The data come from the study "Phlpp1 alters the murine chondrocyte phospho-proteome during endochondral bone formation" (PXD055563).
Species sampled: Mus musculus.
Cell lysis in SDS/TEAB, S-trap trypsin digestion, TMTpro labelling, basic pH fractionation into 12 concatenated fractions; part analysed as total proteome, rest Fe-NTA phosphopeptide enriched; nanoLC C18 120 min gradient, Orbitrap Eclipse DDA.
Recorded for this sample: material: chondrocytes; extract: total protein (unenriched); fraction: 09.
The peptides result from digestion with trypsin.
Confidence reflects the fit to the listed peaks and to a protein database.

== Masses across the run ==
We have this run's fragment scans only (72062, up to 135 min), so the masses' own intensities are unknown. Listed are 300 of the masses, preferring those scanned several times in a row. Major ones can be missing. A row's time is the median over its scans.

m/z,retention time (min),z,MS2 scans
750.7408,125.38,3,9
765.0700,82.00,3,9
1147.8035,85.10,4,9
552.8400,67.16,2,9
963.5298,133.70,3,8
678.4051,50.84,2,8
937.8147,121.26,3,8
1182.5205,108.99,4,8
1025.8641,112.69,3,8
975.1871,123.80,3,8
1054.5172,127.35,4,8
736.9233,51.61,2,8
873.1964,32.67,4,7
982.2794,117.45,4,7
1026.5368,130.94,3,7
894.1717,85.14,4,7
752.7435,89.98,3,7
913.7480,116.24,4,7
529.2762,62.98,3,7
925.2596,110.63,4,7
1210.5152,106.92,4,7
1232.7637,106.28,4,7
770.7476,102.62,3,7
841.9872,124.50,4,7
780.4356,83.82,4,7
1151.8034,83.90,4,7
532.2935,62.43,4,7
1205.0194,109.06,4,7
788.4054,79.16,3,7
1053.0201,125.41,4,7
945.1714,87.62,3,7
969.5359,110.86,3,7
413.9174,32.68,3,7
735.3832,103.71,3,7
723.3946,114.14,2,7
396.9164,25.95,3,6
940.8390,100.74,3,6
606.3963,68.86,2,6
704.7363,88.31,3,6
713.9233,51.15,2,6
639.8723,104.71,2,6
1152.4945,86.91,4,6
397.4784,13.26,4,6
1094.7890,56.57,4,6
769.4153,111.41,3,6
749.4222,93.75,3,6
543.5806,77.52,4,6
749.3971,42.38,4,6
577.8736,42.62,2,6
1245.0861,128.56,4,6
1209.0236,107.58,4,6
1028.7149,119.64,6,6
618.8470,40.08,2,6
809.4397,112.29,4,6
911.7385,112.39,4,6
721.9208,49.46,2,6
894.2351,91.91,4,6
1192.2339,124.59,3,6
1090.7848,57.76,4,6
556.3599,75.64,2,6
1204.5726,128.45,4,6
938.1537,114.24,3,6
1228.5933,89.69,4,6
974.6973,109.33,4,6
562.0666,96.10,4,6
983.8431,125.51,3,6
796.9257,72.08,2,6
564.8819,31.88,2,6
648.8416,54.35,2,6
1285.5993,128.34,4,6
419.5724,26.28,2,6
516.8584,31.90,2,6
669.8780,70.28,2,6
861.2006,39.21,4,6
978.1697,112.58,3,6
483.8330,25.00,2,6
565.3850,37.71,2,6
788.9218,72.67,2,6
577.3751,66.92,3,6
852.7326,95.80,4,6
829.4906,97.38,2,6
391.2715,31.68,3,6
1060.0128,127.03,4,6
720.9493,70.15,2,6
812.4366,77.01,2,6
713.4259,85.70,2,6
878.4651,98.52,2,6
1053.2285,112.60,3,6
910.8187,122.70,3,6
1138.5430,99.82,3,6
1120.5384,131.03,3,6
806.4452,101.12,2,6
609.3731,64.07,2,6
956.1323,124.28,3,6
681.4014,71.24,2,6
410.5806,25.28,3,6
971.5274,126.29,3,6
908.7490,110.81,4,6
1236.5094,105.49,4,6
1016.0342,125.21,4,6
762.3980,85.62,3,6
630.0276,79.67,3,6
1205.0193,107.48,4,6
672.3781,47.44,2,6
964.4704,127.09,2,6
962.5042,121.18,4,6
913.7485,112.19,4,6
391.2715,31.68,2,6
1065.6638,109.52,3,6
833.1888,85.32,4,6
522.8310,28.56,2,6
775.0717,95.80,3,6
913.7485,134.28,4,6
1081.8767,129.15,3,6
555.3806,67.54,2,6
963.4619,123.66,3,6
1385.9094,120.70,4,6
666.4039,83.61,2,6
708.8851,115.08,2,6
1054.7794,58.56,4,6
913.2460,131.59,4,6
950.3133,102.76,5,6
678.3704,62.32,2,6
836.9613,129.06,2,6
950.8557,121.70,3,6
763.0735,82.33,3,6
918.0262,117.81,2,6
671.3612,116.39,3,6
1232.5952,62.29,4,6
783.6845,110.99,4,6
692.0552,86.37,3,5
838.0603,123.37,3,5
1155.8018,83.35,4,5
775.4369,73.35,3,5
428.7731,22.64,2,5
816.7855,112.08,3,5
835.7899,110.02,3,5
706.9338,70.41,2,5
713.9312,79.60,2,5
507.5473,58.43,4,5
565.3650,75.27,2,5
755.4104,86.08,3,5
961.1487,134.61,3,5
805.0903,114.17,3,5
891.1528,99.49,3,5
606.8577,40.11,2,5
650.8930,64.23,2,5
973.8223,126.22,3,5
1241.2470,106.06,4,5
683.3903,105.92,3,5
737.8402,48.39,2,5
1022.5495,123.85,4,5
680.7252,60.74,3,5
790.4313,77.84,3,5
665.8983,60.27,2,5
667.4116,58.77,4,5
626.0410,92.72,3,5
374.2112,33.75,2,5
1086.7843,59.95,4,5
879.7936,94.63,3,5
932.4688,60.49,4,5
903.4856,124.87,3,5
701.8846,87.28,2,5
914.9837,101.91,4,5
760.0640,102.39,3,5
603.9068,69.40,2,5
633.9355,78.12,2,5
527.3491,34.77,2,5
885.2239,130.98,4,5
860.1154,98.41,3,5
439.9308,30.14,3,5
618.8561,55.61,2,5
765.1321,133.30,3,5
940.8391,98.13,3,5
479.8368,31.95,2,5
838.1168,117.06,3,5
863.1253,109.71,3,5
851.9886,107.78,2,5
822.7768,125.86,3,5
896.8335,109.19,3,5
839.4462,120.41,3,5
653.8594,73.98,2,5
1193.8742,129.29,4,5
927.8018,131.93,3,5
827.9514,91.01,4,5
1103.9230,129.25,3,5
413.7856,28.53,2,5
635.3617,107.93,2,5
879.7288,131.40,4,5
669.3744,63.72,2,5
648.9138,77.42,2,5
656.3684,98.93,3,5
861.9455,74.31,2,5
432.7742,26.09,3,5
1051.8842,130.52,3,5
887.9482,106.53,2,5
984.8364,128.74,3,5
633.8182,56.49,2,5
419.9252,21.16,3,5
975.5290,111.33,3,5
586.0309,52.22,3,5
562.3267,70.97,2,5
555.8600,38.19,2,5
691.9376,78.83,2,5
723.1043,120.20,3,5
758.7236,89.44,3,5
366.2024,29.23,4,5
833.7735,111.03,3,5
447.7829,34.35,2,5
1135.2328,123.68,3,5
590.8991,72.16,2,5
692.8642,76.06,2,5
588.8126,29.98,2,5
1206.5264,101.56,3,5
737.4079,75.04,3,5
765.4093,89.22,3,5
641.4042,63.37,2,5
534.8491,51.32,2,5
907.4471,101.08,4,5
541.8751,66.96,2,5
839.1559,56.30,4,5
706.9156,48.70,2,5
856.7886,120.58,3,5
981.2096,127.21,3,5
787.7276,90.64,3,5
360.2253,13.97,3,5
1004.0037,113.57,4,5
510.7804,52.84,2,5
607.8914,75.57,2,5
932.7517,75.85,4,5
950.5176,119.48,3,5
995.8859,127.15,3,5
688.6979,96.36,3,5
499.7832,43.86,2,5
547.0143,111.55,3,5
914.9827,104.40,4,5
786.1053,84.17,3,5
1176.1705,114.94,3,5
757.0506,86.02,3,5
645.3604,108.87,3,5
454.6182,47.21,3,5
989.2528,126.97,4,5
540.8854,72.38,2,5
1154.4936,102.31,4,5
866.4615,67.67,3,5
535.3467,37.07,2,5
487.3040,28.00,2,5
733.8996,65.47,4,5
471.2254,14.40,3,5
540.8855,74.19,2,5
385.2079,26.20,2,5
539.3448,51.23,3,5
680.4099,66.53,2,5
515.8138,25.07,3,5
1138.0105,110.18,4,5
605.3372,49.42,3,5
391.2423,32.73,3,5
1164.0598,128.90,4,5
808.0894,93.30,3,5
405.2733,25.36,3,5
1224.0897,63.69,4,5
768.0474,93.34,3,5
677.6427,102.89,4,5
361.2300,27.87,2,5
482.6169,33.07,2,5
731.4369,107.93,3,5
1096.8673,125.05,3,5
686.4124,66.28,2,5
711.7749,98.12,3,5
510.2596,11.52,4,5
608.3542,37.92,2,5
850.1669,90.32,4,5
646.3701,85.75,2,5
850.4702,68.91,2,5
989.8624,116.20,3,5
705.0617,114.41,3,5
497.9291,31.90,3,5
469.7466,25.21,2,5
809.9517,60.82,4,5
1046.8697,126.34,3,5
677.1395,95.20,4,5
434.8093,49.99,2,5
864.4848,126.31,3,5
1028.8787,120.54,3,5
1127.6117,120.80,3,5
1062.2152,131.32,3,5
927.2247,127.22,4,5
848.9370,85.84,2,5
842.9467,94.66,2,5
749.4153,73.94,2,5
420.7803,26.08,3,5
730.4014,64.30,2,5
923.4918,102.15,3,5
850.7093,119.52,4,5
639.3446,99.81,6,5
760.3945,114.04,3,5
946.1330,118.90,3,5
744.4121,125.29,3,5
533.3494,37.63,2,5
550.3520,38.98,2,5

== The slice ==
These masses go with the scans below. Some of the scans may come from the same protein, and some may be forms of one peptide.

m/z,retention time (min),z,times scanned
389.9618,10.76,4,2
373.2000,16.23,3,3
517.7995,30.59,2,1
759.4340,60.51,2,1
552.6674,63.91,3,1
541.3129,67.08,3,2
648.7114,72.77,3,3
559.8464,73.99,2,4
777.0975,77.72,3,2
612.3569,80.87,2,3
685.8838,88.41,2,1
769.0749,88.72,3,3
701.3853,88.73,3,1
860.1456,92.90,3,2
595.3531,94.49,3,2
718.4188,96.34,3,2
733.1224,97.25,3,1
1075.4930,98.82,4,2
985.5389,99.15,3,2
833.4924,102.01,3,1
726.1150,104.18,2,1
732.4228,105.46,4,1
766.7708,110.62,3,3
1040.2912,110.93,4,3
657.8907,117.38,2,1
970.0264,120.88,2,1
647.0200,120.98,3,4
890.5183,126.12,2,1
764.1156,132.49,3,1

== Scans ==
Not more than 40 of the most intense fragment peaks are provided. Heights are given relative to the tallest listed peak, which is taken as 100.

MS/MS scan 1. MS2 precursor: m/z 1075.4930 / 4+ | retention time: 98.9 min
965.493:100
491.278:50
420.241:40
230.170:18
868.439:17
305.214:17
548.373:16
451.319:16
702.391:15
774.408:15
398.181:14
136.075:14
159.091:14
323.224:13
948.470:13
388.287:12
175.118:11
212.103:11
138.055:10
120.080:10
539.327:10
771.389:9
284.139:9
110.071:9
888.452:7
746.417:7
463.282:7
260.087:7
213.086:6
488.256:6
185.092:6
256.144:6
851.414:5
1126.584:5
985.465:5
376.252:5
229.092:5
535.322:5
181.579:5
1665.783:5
Top hit: [TMTpro]-DAPWNNQPDPNWNNQFEGPWNNQHEPPPWGGAQR
Conf.: very likely, 90%
From: Calcium homeostasis endoplasmic reticulum protein (Cherp, Q8CGZ0)
Annotated peaks: 110.071: Imm-H, 120.080: Imm-F, 159.091: Imm-W, 175.118: y1, 185.092: internal PD-CO, 212.103: internal PN, 213.086: internal PD, 229.092: internal NN, 256.144: internal PW-CO, 284.139: internal PW, 305.214: intact tag, 398.181: internal PWN, 420.241: b1, 463.282: a2, 488.256: y5, 491.278: b2, 746.417: a4, 771.389: y7, 774.408: b4, 851.414: y8-NH3, 868.439: y8, 888.452: b5, 948.470: y9-NH3, 965.493: y9, 985.465: b6-NH3

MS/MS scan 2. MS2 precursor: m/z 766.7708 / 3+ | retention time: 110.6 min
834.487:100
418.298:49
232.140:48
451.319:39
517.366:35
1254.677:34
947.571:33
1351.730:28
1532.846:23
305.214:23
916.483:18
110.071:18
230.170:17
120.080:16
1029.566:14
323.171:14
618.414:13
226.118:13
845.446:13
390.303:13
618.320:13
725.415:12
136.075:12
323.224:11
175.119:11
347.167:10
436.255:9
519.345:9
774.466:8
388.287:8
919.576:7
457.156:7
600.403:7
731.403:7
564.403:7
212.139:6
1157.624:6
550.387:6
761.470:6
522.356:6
Top hit: [TMTpro]-LVTTDLPPQLANLTVAN[Deamidated]GR
Conf.: near certain, 99%
From: Mediator of RNA polymerase II transcription subunit 14 (Med14, A2ABV5)
Annotated peaks: 175.119: y1, 226.118: internal PQ, 232.140: y2, 305.214: intact tag, 323.171: internal PPQ, 347.167: y3, 390.303: a1, 418.298: b1, 436.255: internal LPPQ, 517.366: b2, 600.403: b3-H2O, 618.320: y6, 618.414: b3, 731.403: y7, 834.487: b5, 845.446: y8, 916.483: y9, 919.576: a6, 947.571: b6, 1029.566: y10, 1157.624: y11, 1254.677: y12, 1351.730: y13

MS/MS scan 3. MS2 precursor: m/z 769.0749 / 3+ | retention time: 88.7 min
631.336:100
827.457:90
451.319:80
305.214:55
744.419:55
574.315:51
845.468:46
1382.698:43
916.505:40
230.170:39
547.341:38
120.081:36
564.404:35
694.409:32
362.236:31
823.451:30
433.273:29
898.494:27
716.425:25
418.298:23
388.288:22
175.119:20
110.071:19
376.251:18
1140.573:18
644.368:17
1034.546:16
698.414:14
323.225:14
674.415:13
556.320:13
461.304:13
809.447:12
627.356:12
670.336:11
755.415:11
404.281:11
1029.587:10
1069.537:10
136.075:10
Top hit: [TMTpro]-IEFEQTLAANEQAGPINR
Conf.: near certain, 99%
From: E3 ubiquitin-protein ligase BRE1A (Rnf20, Q5DTM8)
Annotated peaks: 120.081: Imm-F, 175.119: y1, 305.214: intact tag, 418.298: b1, 547.341: b2, 556.320: y5, 627.356: y6, 694.409: b3, 755.415: y7, 823.451: b4, 1034.546: b6-H2O, 1069.537: y10, 1140.573: y11

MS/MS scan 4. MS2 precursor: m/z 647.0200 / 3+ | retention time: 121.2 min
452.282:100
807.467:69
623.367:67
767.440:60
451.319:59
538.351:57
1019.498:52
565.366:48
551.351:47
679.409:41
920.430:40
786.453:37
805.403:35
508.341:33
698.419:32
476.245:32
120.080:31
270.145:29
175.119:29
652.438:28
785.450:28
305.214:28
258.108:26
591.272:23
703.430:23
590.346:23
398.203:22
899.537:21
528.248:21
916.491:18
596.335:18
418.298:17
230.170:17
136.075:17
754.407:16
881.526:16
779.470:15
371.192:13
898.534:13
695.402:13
Top hit: [TMTpro]-FINQIVDTLDVSDR
Conf.: near certain, 99%
From: Matrilin-1 (Matn1, P51942)
Annotated peaks: 120.080: Imm-F, 175.119: y1, 305.214: intact tag, 452.282: b1, 476.245: y4, 565.366: b2, 591.272: y5, 679.409: b3, 779.470: a4, 805.403: y7, 807.467: b4, 920.430: y8, 1019.498: y9

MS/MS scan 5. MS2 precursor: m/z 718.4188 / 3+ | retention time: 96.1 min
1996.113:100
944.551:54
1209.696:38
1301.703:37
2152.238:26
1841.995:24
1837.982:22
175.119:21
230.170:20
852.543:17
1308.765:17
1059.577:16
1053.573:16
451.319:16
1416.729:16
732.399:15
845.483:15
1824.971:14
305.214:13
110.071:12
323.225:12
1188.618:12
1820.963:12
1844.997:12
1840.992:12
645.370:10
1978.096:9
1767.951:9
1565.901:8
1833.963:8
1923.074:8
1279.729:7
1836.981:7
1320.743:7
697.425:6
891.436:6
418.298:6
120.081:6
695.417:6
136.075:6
Top hit: [TMTpro]-K[TMTpro]DIEDVLSGIQTAR
Conf.: near certain, 99%
From: Calcium uptake protein 2, mitochondrial (Micu2, Q8CD10)
Annotated peaks: 175.119: y1, 305.214: intact tag, 645.370: y6, 732.399: y7, 845.483: y8, 852.543: b2, 944.551: y9, 1059.577: y10, 1188.618: y11, 1209.696: b5, 1301.703: y12, 1308.765: b6, 1416.729: y13, 1565.901: b9

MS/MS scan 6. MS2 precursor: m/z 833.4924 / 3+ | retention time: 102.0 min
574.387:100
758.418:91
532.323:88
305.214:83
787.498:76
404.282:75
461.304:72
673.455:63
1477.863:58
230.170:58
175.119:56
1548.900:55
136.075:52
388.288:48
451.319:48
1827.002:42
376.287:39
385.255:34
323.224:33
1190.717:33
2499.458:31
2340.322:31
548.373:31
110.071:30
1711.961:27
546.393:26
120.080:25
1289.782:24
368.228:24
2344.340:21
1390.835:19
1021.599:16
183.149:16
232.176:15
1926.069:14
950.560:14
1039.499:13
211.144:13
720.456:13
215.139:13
Top hit: [TMTpro]-VGLVNYASTVK[TMTpro]PEFPLR
Conf.: near certain, 99%
From: Matrilin-1 (Matn1, P51942)
Annotated peaks: 120.080: Imm-F, 136.075: Imm-Y, 175.119: y1, 183.149: internal PL-CO, 211.144: internal PL, 305.214: intact tag, 368.228: y3-NH3, 376.287: a1, 385.255: y3, 404.282: b1, 461.304: b2, 532.323: y4, 546.393: a3, 574.387: b3, 673.455: b4, 720.456: internal STVK[TMTpro], 758.418: y6, 787.498: b5, 950.560: b6, 1021.599: b7, 1190.717: y7, 1289.782: y8, 1390.835: y9, 1477.863: y10, 1548.900: y11, 1711.961: y12

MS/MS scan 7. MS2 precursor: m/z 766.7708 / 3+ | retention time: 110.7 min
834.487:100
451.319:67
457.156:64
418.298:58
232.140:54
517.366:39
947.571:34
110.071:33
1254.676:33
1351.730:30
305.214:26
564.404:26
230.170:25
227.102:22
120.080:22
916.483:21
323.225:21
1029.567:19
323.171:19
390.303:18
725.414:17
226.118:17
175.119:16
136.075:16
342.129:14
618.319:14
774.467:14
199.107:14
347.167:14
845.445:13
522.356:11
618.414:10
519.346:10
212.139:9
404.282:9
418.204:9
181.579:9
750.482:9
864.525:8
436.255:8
The same precursor as scan 2 and at about the same time. Recurring here: scan 2's y2, y3, y6, y8, y9, y10, y12 and y13.
Top hit: [TMTpro]-LVTTDLPPQLANLTVAN[Deamidated]GR
Conf.: near certain, 99%
From: Mediator of RNA polymerase II transcription subunit 14 (Med14, A2ABV5)
Annotated peaks: 175.119: y1, 226.118: internal PQ, 232.140: y2, 305.214: intact tag, 323.171: internal PPQ, 347.167: y3, 390.303: a1, 418.204: y4, 418.298: b1, 436.255: internal LPPQ, 517.366: b2, 618.319: y6, 618.414: b3, 834.487: b5, 845.445: y8, 916.483: y9, 947.571: b6, 1029.567: y10, 1254.676: y12, 1351.730: y13

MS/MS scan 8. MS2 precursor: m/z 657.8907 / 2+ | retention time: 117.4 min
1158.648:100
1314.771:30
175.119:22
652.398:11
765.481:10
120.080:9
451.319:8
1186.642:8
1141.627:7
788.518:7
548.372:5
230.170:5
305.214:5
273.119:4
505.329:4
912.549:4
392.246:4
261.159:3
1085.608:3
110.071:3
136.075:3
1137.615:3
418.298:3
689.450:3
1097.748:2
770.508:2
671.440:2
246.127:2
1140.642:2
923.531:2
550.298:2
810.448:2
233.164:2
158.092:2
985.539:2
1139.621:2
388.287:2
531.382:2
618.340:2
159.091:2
Top hit: [TMTpro]-SIFLFLDR
Conf.: near certain, 99%
From: Cullin-4A (Cul4a, Q3TCH7) (or a close relative)
Annotated peaks: 120.080: Imm-F, 158.092: y1-NH3, 175.119: y1, 273.119: y2-NH3, 305.214: intact tag, 392.246: b1, 505.329: b2, 550.298: y4, 652.398: b3, 765.481: b4, 810.448: y6, 912.549: b5, 923.531: y7, 1314.771: parent

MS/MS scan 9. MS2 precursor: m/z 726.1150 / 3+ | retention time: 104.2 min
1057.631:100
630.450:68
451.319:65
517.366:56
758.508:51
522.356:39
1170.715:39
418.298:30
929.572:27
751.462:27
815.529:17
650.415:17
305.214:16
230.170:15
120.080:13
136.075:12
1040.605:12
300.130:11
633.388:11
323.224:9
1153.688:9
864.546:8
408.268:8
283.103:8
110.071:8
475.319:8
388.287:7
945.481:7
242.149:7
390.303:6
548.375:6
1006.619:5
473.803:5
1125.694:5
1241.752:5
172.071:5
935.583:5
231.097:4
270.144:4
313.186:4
Top hit: [TMTpro]-IVLQGNQLAALTQAK[TMTpro]
Conf.: near certain, 99%
From: Chromodomain-helicase-DNA-binding protein 8 (Chd8, Q09XV5)
Annotated peaks: 172.071: internal GN, 242.149: internal LQ, 300.130: internal QGN, 305.214: intact tag, 313.186: internal QLA, 390.303: a1, 418.298: b1, 451.319: y1, 517.366: b2, 522.356: y2, 630.450: b3, 633.388: y3-NH3, 650.415: y3, 751.462: y4, 758.508: b4, 815.529: b5, 864.546: y5, 929.572: b6, 935.583: y6, 1006.619: y7, 1040.605: b7-NH3, 1057.631: b7, 1153.688: b8-NH3, 1170.715: b8, 1241.752: b9

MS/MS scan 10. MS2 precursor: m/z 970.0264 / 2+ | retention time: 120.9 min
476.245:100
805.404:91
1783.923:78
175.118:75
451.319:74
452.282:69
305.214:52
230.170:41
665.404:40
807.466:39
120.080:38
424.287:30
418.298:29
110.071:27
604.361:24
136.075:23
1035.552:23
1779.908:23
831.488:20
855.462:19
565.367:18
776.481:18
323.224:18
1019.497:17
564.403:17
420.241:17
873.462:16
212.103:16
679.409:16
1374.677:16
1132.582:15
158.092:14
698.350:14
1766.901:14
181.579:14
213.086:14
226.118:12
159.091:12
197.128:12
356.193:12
The same neutral mass as scan 4, at another charge and at about the same time. Shared peaks include that scan's b1, b2, b3, b4, y1, y4, y7 and y9.
Top hit: [TMTpro]-FINQIVDTLDVSDR
Conf.: near certain, 99%
From: Matrilin-1 (Matn1, P51942)
Annotated peaks: 120.080: Imm-F, 158.092: y1-NH3, 175.118: y1, 305.214: intact tag, 356.193: internal INQ, 424.287: a1, 452.282: b1, 476.245: y4, 565.367: b2, 679.409: b3, 805.404: y7, 807.466: b4, 1019.497: y9, 1132.582: y10, 1374.677: y12

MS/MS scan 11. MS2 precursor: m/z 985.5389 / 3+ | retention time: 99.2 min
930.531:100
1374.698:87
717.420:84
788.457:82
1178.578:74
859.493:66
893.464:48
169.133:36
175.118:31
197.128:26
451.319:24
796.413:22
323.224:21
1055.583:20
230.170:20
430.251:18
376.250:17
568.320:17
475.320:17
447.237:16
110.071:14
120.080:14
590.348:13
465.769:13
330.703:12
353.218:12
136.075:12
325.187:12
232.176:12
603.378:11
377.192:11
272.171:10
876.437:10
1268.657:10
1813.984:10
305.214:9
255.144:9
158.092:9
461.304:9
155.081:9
Top hit: [TMTpro]-AVQGGAAAPVVGAVQPVPGMPPMPQAPR
Conf.: near certain, 99%
From: U1 small nuclear ribonucleoprotein A (Snrpa, Q62189)
Annotated peaks: 155.081: internal PG, 158.092: y1-NH3, 169.133: internal PV-CO, 175.118: y1, 197.128: internal PV, 255.144: y2-NH3, 272.171: y2, 305.214: intact tag, 325.187: internal VQP, 353.218: internal PVVG, 376.250: b1, 447.237: y8++, 475.320: b2, 568.320: y5, 603.378: b3, 717.420: b5, 788.457: b6, 796.413: y7, 859.493: b7, 876.437: y8-NH3, 893.464: y8, 930.531: b8, 1178.578: y11, 1374.698: y13

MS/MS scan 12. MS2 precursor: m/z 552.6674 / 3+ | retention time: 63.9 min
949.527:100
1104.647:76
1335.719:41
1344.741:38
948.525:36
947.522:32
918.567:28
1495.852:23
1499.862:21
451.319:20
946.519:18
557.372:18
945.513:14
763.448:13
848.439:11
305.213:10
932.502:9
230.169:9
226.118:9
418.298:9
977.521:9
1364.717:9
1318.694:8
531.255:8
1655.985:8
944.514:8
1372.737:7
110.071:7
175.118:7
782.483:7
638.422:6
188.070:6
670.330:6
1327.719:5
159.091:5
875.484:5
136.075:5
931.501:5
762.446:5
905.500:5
Top hit: [TMTpro]-AK[TMTpro]PVWYAGR
Conf.: likely, 70%
Alternative assignments: something else - long shot, 30%
From: 2-oxoglutarate dehydrogenase complex component E1 (Ogdh, Q60597), if the peptide is right
Annotated peaks: 136.075: Imm-Y, 159.091: Imm-W, 175.118: y1, 305.213: intact tag, 848.439: y7, 1655.985: parent

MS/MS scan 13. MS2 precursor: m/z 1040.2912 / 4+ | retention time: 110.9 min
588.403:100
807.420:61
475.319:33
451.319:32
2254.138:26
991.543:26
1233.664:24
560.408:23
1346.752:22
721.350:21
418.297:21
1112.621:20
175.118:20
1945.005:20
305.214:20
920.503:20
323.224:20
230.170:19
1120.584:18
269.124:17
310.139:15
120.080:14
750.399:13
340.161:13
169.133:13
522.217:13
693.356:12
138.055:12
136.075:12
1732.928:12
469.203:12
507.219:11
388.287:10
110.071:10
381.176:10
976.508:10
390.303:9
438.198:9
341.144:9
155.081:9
Top hit: [TMTpro]-LGLPPGEGSPVPGNAEAGPPDPDESAVLLEAIGPVHQNR
Conf.: very likely, 90%
From: Phostensin (Ppp1r18, Q8BQ30)
Annotated peaks: 110.071: Imm-H, 155.081: internal PG, 175.118: y1, 269.124: internal PGN, 305.214: intact tag, 310.139: internal PPD, 340.161: internal PGNA, 341.144: internal PGEG, 381.176: internal PPGE, 390.303: a1, 418.297: b1, 438.198: internal PPGEG, 469.203: internal PGNAE, 475.319: b2, 522.217: internal PPDPD, 560.408: a3, 588.403: b3, 750.399: y6, 807.420: y7, 920.503: y8, 991.543: y9, 1112.621: b9, 1120.584: y10, 1233.664: y11, 1346.752: y12, 1732.928: y16, 1945.005: y18, 2254.138: y21

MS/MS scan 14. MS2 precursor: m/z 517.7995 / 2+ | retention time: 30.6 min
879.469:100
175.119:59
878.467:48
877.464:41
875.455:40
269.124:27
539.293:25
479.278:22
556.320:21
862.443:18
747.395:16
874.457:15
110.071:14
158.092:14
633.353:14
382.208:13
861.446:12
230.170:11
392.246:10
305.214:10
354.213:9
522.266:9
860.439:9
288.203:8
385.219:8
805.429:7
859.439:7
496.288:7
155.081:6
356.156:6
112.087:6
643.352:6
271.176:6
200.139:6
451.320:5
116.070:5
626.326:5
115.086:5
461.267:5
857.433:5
Top hit: [TMTpro]-SSPGNLR
Conf.: very likely, 90%
Alternative assignments: [TMTpro]-SSPGNIR - long shot, 5%
From: Phostensin (Ppp1r18, Q8BQ30) (or a close relative)
Annotated peaks for the leading candidate: 112.087: Imm-R-NH3, 158.092: y1-NH3, 175.119: y1, 269.124: internal PGN, 271.176: y2-NH3, 288.203: y2, 305.214: intact tag, 356.156: internal SPGN, 382.208: internal PGNL, 385.219: y3-NH3, 392.246: b1, 461.267: b2-H2O, 479.278: b2, 539.293: y5-NH3, 556.320: y5, 626.326: y6-NH3, 633.353: b4, 643.352: y6, 747.395: b5

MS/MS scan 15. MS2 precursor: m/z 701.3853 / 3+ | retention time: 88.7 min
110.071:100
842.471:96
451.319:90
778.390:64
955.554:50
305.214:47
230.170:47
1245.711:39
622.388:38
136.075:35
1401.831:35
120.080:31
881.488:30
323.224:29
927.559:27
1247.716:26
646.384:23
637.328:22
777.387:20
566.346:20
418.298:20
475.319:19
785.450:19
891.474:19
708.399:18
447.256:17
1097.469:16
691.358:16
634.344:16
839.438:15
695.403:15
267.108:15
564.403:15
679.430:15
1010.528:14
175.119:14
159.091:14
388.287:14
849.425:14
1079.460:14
Top hit: [TMTpro]-LGFYGLHESDLDK[TMTpro]
Conf.: near certain, 99%
From: 2-oxoglutarate dehydrogenase complex component E1 (Ogdh, Q60597)
Annotated peaks: 110.071: Imm-H, 120.080: Imm-F, 136.075: Imm-Y, 267.108: internal HE, 305.214: intact tag, 418.298: b1, 451.319: y1, 475.319: b2, 566.346: y2, 622.388: b3, 679.430: y3, 785.450: b4, 842.471: b5, 881.488: y5, 927.559: a6, 955.554: b6, 1010.528: y6

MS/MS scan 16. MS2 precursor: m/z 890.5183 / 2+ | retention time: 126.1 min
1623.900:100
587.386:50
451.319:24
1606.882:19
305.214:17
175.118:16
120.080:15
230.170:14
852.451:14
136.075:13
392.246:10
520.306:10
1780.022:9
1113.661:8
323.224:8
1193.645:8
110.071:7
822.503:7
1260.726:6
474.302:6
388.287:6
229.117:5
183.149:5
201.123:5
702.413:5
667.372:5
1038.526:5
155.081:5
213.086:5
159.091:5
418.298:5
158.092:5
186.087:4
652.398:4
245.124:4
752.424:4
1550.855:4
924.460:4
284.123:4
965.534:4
Top hit: [TMTpro]-SQFGQILDILVSR
Conf.: near certain, 99%
From: U1 small nuclear ribonucleoprotein A (Snrpa, Q62189)
Annotated peaks: 120.080: Imm-F, 158.092: y1-NH3, 175.118: y1, 245.124: y2-NH3, 305.214: intact tag, 392.246: b1, 474.302: y4, 520.306: b2, 587.386: y5, 667.372: b3, 702.413: y6, 852.451: b5, 965.534: b6, 1113.661: y10, 1193.645: b8, 1260.726: y11, 1780.022: parent

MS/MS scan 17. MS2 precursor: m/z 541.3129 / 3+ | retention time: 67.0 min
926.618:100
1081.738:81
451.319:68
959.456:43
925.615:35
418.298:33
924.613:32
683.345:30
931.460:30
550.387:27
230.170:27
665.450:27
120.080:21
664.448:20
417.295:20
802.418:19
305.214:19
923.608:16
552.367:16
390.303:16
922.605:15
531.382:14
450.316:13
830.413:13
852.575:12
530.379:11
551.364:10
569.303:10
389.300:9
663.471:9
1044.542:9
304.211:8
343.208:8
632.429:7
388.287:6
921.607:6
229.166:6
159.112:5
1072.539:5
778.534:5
Top hit: SVRPENFELVK[TMTpro]
Conf.: near certain, 99%
From: Matrilin-1 (Matn1, P51942)
Annotated peaks: 120.080: Imm-F, 159.112: a2, 305.214: intact tag, 343.208: b3, 451.319: y1, 550.387: y2, 569.303: b5, 663.471: y3, 683.345: b6, 802.418: a7, 830.413: b7, 931.460: a8, 959.456: b8, 1044.542: a9, 1072.539: b9

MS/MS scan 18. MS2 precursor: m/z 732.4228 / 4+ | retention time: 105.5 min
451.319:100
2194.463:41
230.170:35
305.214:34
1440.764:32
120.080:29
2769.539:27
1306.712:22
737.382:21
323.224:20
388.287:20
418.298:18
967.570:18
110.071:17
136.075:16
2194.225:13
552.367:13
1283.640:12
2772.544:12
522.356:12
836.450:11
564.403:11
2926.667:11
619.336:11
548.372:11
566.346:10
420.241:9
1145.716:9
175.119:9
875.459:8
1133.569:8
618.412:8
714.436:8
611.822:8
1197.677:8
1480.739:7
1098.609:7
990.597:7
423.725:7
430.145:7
Top hit: [TMTpro]-DK[TMTpro]DMVQDLLDFK[TMTpro]DK[TMTpro]
Conf.: near certain, 99%
From: Cullin-4A (Cul4a, Q3TCH7)
Annotated peaks: 120.080: Imm-F, 305.214: intact tag, 420.241: b1, 451.319: y1, 566.346: y2, 967.570: b3, 1098.609: b4, 1145.716: y4, 1197.677: b5, 1440.764: b7, 2926.667: parent

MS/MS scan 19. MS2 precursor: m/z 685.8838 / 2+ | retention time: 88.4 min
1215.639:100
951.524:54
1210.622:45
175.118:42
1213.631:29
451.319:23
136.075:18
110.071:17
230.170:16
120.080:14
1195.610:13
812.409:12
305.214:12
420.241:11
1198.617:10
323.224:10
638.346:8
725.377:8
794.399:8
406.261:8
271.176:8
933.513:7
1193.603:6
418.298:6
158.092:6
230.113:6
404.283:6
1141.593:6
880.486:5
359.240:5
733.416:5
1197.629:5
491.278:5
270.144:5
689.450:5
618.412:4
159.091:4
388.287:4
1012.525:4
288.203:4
Top hit: [TMTpro]-DAFSSLSALR
Conf.: near certain, 99%
From: Immunoglobulin superfamily containing leucine-rich repeat protein (Islr, Q6GU68)
Annotated peaks: 120.080: Imm-F, 158.092: y1-NH3, 175.118: y1, 271.176: y2-NH3, 288.203: y2, 305.214: intact tag, 359.240: y3, 420.241: b1, 491.278: b2, 638.346: b3, 725.377: b4, 733.416: y7, 794.399: b5-H2O, 812.409: b5, 880.486: y8, 933.513: y9-H2O, 951.524: y9, 1012.525: b7

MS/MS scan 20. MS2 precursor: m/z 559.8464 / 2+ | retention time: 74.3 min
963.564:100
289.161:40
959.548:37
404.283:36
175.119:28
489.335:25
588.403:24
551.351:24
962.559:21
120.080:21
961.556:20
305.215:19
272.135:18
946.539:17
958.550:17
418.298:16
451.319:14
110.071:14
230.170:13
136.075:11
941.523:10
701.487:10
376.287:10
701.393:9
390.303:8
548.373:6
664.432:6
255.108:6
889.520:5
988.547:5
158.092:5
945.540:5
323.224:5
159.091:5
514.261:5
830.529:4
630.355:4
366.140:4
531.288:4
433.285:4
Top hit: [TMTpro]-LAVLENR
Conf.: near certain, 99%
From: Matrilin-1 (Matn1, P51942)
Annotated peaks: 158.092: y1-NH3, 175.119: y1, 272.135: y2-NH3, 289.161: y2, 305.215: intact tag, 390.303: a1, 418.298: b1, 489.335: b2, 514.261: y4-NH3, 531.288: y4, 588.403: b3, 630.355: y5, 701.393: y6, 701.487: b4, 830.529: b5

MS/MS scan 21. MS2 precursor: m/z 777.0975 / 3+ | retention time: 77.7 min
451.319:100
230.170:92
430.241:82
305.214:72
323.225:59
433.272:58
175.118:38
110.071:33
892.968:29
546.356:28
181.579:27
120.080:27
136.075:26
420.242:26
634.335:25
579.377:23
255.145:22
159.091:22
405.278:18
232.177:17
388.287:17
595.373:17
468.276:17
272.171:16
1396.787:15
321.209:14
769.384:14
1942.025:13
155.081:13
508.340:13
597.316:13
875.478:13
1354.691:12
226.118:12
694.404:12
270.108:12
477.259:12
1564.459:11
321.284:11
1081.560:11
Top hit: unidentified

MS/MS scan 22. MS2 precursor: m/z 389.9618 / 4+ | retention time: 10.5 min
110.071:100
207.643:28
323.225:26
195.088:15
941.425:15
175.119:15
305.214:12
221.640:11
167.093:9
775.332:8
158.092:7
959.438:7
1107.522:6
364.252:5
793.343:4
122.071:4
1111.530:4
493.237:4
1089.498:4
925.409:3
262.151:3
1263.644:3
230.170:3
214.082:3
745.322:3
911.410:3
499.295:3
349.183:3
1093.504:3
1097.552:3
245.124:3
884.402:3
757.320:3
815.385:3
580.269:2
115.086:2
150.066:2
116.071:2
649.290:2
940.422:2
Top hit: unidentified

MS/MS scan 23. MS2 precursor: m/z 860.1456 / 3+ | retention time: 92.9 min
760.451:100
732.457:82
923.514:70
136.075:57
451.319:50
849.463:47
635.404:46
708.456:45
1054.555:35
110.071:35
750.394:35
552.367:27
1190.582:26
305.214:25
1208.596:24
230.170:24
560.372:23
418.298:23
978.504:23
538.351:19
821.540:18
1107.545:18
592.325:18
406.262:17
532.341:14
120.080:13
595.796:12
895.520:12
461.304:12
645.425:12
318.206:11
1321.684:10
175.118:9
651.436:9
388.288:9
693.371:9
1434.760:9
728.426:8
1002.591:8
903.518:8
Top hit: [TMTpro]-TGETGVEETILEGHLGVTK[TMTpro]
Conf.: near certain, 99%
From: Ubiquitin carboxyl-terminal hydrolase 9X (Usp9x, P70398)
Annotated peaks: 110.071: Imm-H, 305.214: intact tag, 406.262: b1, 451.319: y1, 552.367: y2, 592.325: b3, 651.436: y3, 693.371: b4, 708.456: y4, 750.394: b5, 821.540: y5, 849.463: b6, 978.504: b7, 1107.545: b8, 1190.582: b9-H2O, 1208.596: b9, 1321.684: b10, 1434.760: b11

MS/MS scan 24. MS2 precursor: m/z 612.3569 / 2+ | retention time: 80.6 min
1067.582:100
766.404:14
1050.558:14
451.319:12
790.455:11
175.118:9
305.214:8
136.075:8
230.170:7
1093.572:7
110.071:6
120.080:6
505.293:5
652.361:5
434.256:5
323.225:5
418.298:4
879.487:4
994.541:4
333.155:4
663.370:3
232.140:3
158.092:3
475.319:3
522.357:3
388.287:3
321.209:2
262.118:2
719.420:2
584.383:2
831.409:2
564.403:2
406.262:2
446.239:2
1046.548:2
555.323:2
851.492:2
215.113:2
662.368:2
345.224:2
Top hit: [TMTpro]-EAFNIIGR
Conf.: near certain, 99%
From: GPI-anchor transamidase component PIGS (Pigs, Q6PD26)
Annotated peaks: 120.080: Imm-F, 158.092: y1-NH3, 175.118: y1, 215.113: y2-NH3, 232.140: y2, 305.214: intact tag, 333.155: internal AFN, 345.224: y3, 406.262: a1, 434.256: b1, 446.239: internal AFNI, 505.293: b2, 555.323: y5-NH3, 652.361: b3, 719.420: y6, 766.404: b4, 790.455: y7, 851.492: a5, 879.487: b5

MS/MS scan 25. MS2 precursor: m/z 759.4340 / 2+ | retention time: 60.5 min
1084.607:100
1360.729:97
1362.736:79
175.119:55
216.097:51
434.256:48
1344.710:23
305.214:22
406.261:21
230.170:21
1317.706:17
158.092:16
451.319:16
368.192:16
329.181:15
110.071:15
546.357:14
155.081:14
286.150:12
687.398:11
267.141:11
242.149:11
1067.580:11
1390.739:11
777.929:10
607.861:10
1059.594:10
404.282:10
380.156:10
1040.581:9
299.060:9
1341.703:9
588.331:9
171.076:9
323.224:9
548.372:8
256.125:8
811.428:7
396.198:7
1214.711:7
Top hit: [TMTpro]-EPGVNTTLQVR
Conf.: very likely, 90%
From: Calcium uptake protein 2, mitochondrial (Micu2, Q8CD10)
Annotated peaks: 158.092: y1-NH3, 175.119: y1, 305.214: intact tag, 368.192: internal PGVN, 406.261: a1, 434.256: b1, 588.331: b3, 687.398: b4, 1067.580: y10-NH3, 1084.607: y10

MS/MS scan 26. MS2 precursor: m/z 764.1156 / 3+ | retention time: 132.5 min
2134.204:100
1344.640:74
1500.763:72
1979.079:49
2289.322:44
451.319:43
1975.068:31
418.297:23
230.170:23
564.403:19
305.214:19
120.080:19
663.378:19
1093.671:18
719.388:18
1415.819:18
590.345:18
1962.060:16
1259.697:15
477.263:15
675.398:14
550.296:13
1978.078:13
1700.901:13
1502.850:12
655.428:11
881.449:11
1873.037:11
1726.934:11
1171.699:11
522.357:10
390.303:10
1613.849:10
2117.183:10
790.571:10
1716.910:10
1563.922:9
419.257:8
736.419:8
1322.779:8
Top hit: [TMTpro]-IEQLSPFPFDLLLK[TMTpro] plus a sodium ion in place of a proton (+21.982 Da), site not determined
Conf.: very likely, 90%
From: 2-oxoglutarate dehydrogenase complex component E1 (Ogdh, Q60597)
Annotated peaks: 120.080: Imm-F, 305.214: intact tag, 390.303: a1, 418.297: b1, 451.319: y1, 564.403: y2, 675.398: b3, 790.571: y4, 1171.699: y7, 1415.819: y9, 1500.763: b10, 1502.850: y10, 1613.849: b11, 1726.934: b12, 1873.037: y13

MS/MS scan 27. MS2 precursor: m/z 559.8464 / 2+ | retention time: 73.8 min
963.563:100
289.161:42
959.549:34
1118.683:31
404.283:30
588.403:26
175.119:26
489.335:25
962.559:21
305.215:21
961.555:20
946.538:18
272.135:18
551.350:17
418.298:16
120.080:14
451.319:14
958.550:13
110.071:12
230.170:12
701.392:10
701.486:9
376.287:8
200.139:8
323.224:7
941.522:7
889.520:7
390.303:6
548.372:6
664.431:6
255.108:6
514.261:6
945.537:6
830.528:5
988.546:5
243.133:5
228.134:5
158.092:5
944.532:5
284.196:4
The same precursor as scan 20. Shared peaks include that scan's b1, b2, b3, b4, b5, y1, y2 and y6.
Top hit: [TMTpro]-LAVLENR
Conf.: near certain, 99%
From: Matrilin-1 (Matn1, P51942)
Annotated peaks: 158.092: y1-NH3, 175.119: y1, 272.135: y2-NH3, 284.196: internal AVL, 289.161: y2, 305.215: intact tag, 390.303: a1, 418.298: b1, 489.335: b2, 514.261: y4-NH3, 588.403: b3, 701.392: y6, 701.486: b4, 830.528: b5, 1118.683: parent

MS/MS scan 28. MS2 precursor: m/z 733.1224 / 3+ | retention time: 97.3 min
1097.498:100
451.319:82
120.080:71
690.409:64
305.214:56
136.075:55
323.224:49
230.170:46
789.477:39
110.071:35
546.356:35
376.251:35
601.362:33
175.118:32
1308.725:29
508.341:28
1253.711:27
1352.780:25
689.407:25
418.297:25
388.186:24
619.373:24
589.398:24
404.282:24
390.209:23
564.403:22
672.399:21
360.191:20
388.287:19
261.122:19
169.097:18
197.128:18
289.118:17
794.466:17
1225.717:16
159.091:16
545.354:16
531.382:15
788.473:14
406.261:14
Top hit: [TMTpro]-TNDK[TMTpro]WVIPALK[TMTpro]
Conf.: very likely, 90%
From: Ubiquitin carboxyl-terminal hydrolase 9X (Usp9x, P70398)
Annotated peaks: 159.091: Imm-W, 305.214: intact tag, 406.261: b1, 451.319: y1, 564.403: y2, 1225.717: a5, 1253.711: b5, 1352.780: b6
Likely co-fragmented peptide: [TMTpro]-VQSAVITVPAYFNDSQR (3+), giving 175.118: y1, 390.209: y3, 619.373: b3, 690.409: b4, 789.477: b5, 1097.498: y9

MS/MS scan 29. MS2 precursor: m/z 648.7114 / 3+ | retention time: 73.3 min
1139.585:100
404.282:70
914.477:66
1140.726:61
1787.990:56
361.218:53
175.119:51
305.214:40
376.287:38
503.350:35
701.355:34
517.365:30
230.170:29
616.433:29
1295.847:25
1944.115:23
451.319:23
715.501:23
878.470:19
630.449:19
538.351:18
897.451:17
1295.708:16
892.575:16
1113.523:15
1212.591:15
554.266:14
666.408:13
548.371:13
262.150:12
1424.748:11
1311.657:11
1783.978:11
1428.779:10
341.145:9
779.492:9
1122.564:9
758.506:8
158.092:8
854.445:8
Top hit: [TMTpro]-VVIVVTDGRPQDSVR
Conf.: near certain, 99%
From: Matrilin-1 (Matn1, P51942)
Annotated peaks: 158.092: y1-NH3, 175.119: y1, 305.214: intact tag, 341.145: internal PQD, 361.218: y3, 376.287: a1, 404.282: b1, 503.350: b2, 616.433: b3, 701.355: y6, 715.501: b4, 897.451: y8-NH3, 914.477: y8, 1113.523: y10-NH3, 1212.591: y11-NH3, 1311.657: y12-NH3, 1424.748: y13-NH3, 1944.115: parent

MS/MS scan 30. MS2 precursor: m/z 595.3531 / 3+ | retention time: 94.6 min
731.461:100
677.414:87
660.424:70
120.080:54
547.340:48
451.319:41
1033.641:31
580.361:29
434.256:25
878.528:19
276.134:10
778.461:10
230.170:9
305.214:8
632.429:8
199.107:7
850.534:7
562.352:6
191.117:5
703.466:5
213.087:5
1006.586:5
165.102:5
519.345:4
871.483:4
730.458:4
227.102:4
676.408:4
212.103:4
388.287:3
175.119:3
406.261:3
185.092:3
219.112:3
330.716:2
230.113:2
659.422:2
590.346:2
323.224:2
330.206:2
Top hit: [TMTpro]-ELLAFQTPEK[TMTpro]
Conf.: near certain, 99%
From: Ubiquitin carboxyl-terminal hydrolase 9X (Usp9x, P70398)
Annotated peaks: 120.080: Imm-F, 191.117: internal AF-CO, 199.107: internal TP, 212.103: internal QT-H2O, 219.112: internal AF, 227.102: internal PE, 230.113: internal QT, 276.134: internal FQ, 305.214: intact tag, 330.206: y3-H2O++, 406.261: a1, 434.256: b1, 451.319: y1, 519.345: a2, 547.340: b2, 562.352: y2-H2O, 580.361: y2, 632.429: a3, 660.424: b3, 677.414: y3, 703.466: a4, 731.461: b4, 778.461: y4, 850.534: a5, 878.528: b5, 1006.586: b6

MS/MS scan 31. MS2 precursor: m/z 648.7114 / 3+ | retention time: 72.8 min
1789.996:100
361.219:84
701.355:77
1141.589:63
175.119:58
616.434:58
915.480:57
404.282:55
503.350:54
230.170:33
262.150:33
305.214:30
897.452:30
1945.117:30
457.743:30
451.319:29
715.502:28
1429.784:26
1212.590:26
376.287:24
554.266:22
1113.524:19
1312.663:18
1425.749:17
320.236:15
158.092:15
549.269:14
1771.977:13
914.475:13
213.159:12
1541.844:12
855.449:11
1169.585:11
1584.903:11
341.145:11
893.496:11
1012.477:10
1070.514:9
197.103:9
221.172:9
Same precursor as scan 29. Shared peaks include scan 29's b1, b2, b3, b4, y1, y3, y6 and y8.
Top hit: [TMTpro]-VVIVVTDGRPQDSVR
Conf.: near certain, 99%
From: Matrilin-1 (Matn1, P51942)
Annotated peaks: 158.092: y1-NH3, 175.119: y1, 213.159: internal VI, 305.214: intact tag, 341.145: internal PQD, 361.219: y3, 376.287: a1, 404.282: b1, 457.743: y8++, 503.350: b2, 616.434: b3, 701.355: y6, 715.502: b4, 897.452: y8-NH3, 914.475: y8, 1012.477: y9-NH3, 1113.524: y10-NH3, 1212.590: y11-NH3

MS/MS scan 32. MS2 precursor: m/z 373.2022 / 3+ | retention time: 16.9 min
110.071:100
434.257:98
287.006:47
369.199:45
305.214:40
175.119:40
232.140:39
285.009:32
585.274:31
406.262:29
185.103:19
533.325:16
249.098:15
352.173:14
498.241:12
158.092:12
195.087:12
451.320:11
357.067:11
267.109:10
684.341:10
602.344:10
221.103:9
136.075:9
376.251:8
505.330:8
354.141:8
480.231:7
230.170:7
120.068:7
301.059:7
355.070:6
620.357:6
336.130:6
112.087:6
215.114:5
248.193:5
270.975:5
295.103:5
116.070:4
Top hit: [TMTpro]-EVSEHGR
Conf.: near certain, 99%
From: Ubiquitin carboxyl-terminal hydrolase 9X (Usp9x, P70398) (or a close relative)
Annotated peaks: 110.071: Imm-H, 112.087: Imm-R-NH3, 158.092: y1-NH3, 175.119: y1, 185.103: y3++, 195.087: internal HG, 215.114: y2-NH3, 232.140: y2, 249.098: internal EH-H2O, 267.109: internal EH, 305.214: intact tag, 336.130: internal SEH-H2O, 352.173: y3-NH3, 354.141: internal SEH, 369.199: y3, 406.262: a1, 434.257: b1, 480.231: y4-H2O, 498.241: y4, 505.330: a2, 533.325: b2, 585.274: y5, 602.344: b3-H2O, 620.357: b3, 684.341: y6

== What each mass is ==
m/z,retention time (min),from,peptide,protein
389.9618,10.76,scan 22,unlabelled,-
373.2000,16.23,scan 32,[TMTpro]-EVSEHGR,Usp9x (or a close relative)
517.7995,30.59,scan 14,[TMTpro]-SSPGNLR,Ppp1r18 (or a close relative)
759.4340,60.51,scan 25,[TMTpro]-EPGVNTTLQVR,Micu2
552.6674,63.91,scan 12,[TMTpro]-AK[TMTpro]PVWYAGR (uncertain),"Ogdh, if the peptide is right"
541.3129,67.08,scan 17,SVRPENFELVK[TMTpro],Matn1
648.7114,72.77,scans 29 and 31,[TMTpro]-VVIVVTDGRPQDSVR,Matn1
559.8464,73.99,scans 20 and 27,[TMTpro]-LAVLENR,Matn1
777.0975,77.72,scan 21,unlabelled,-
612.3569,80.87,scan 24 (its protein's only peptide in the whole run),[TMTpro]-EAFNIIGR,Pigs (rests on one peptide)
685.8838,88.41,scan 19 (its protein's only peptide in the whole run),[TMTpro]-DAFSSLSALR,Islr (rests on one peptide)
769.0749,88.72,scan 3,[TMTpro]-IEFEQTLAANEQAGPINR,Rnf20
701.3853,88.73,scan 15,[TMTpro]-LGFYGLHESDLDK[TMTpro],Ogdh
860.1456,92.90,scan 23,[TMTpro]-TGETGVEETILEGHLGVTK[TMTpro],Usp9x
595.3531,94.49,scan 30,[TMTpro]-ELLAFQTPEK[TMTpro],Usp9x
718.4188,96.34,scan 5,[TMTpro]-K[TMTpro]DIEDVLSGIQTAR,Micu2
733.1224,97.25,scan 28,[TMTpro]-TNDK[TMTpro]WVIPALK[TMTpro],Usp9x
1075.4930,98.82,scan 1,[TMTpro]-DAPWNNQPDPNWNNQFEGPWNNQHEPPPWGGAQR,Cherp
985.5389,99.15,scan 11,[TMTpro]-AVQGGAAAPVVGAVQPVPGMPPMPQAPR,Snrpa
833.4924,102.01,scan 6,[TMTpro]-VGLVNYASTVK[TMTpro]PEFPLR,Matn1
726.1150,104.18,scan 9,[TMTpro]-IVLQGNQLAALTQAK[TMTpro],Chd8
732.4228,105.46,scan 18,[TMTpro]-DK[TMTpro]DMVQDLLDFK[TMTpro]DK[TMTpro],Cul4a
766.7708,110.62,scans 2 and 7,[TMTpro]-LVTTDLPPQLANLTVAN[Deamidated]GR,Med14
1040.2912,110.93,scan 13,[TMTpro]-LGLPPGEGSPVPGNAEAGPPDPDESAVLLEAIGPVHQNR,Ppp1r18
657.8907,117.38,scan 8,[TMTpro]-SIFLFLDR,Cul4a (or a close relative)
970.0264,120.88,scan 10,[TMTpro]-FINQIVDTLDVSDR,Matn1
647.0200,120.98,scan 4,[TMTpro]-FINQIVDTLDVSDR,Matn1
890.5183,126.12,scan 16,[TMTpro]-SQFGQILDILVSR,Snrpa
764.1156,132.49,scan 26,"[TMTpro]-IEQLSPFPFDLLLK[TMTpro] and a sodium ion in place of a proton (+21.982 Da), position not fixed by the fragments",Ogdh

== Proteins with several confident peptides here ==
- Scans 4, 6, 10, 17, 20, 27, 29 and 31: 5 peptides of Matrilin-1 (Matn1, P51942). These scans cover residues 84-100, 152-166, 289-299, 301-314 and 492-498 of its 500 residues.
- Scans 5 and 25: 2 peptides of Calcium uptake protein 2, mitochondrial (Micu2, Q8CD10). These scans cover residues 127-140 and 224-234 of its 432 residues.
- Scans 8 and 18: 2 peptides of Cullin-4A (Cul4a, Q3TCH7). These scans cover residues 151-158 and 358-371 of its 759 residues. 1 of the peptides could also come from a close relative.
- Scans 11 and 16: 2 peptides of U1 small nuclear ribonucleoprotein A (Snrpa, Q62189). These scans cover residues 41-53 and 130-157 of its 287 residues.
- Scans 13 and 14: 2 peptides of Phostensin (Ppp1r18, Q8BQ30). These scans cover residues 51-89 and 125-131 of its 594 residues. 1 of the peptides could also come from a close relative.
- Scans 15 and 26: 2 peptides of 2-oxoglutarate dehydrogenase complex component E1 (Ogdh, Q60597). These scans cover residues 172-184 and 930-943 of its 1023 residues. Scan 12 may belong here too.
- Scans 23, 28, 30 and 32: 4 peptides of Ubiquitin carboxyl-terminal hydrolase 9X (Usp9x, P70398). These scans cover residues 561-571, 1417-1445 and 2167-2173 of its 2559 residues. 1 of the peptides could also come from a close relative.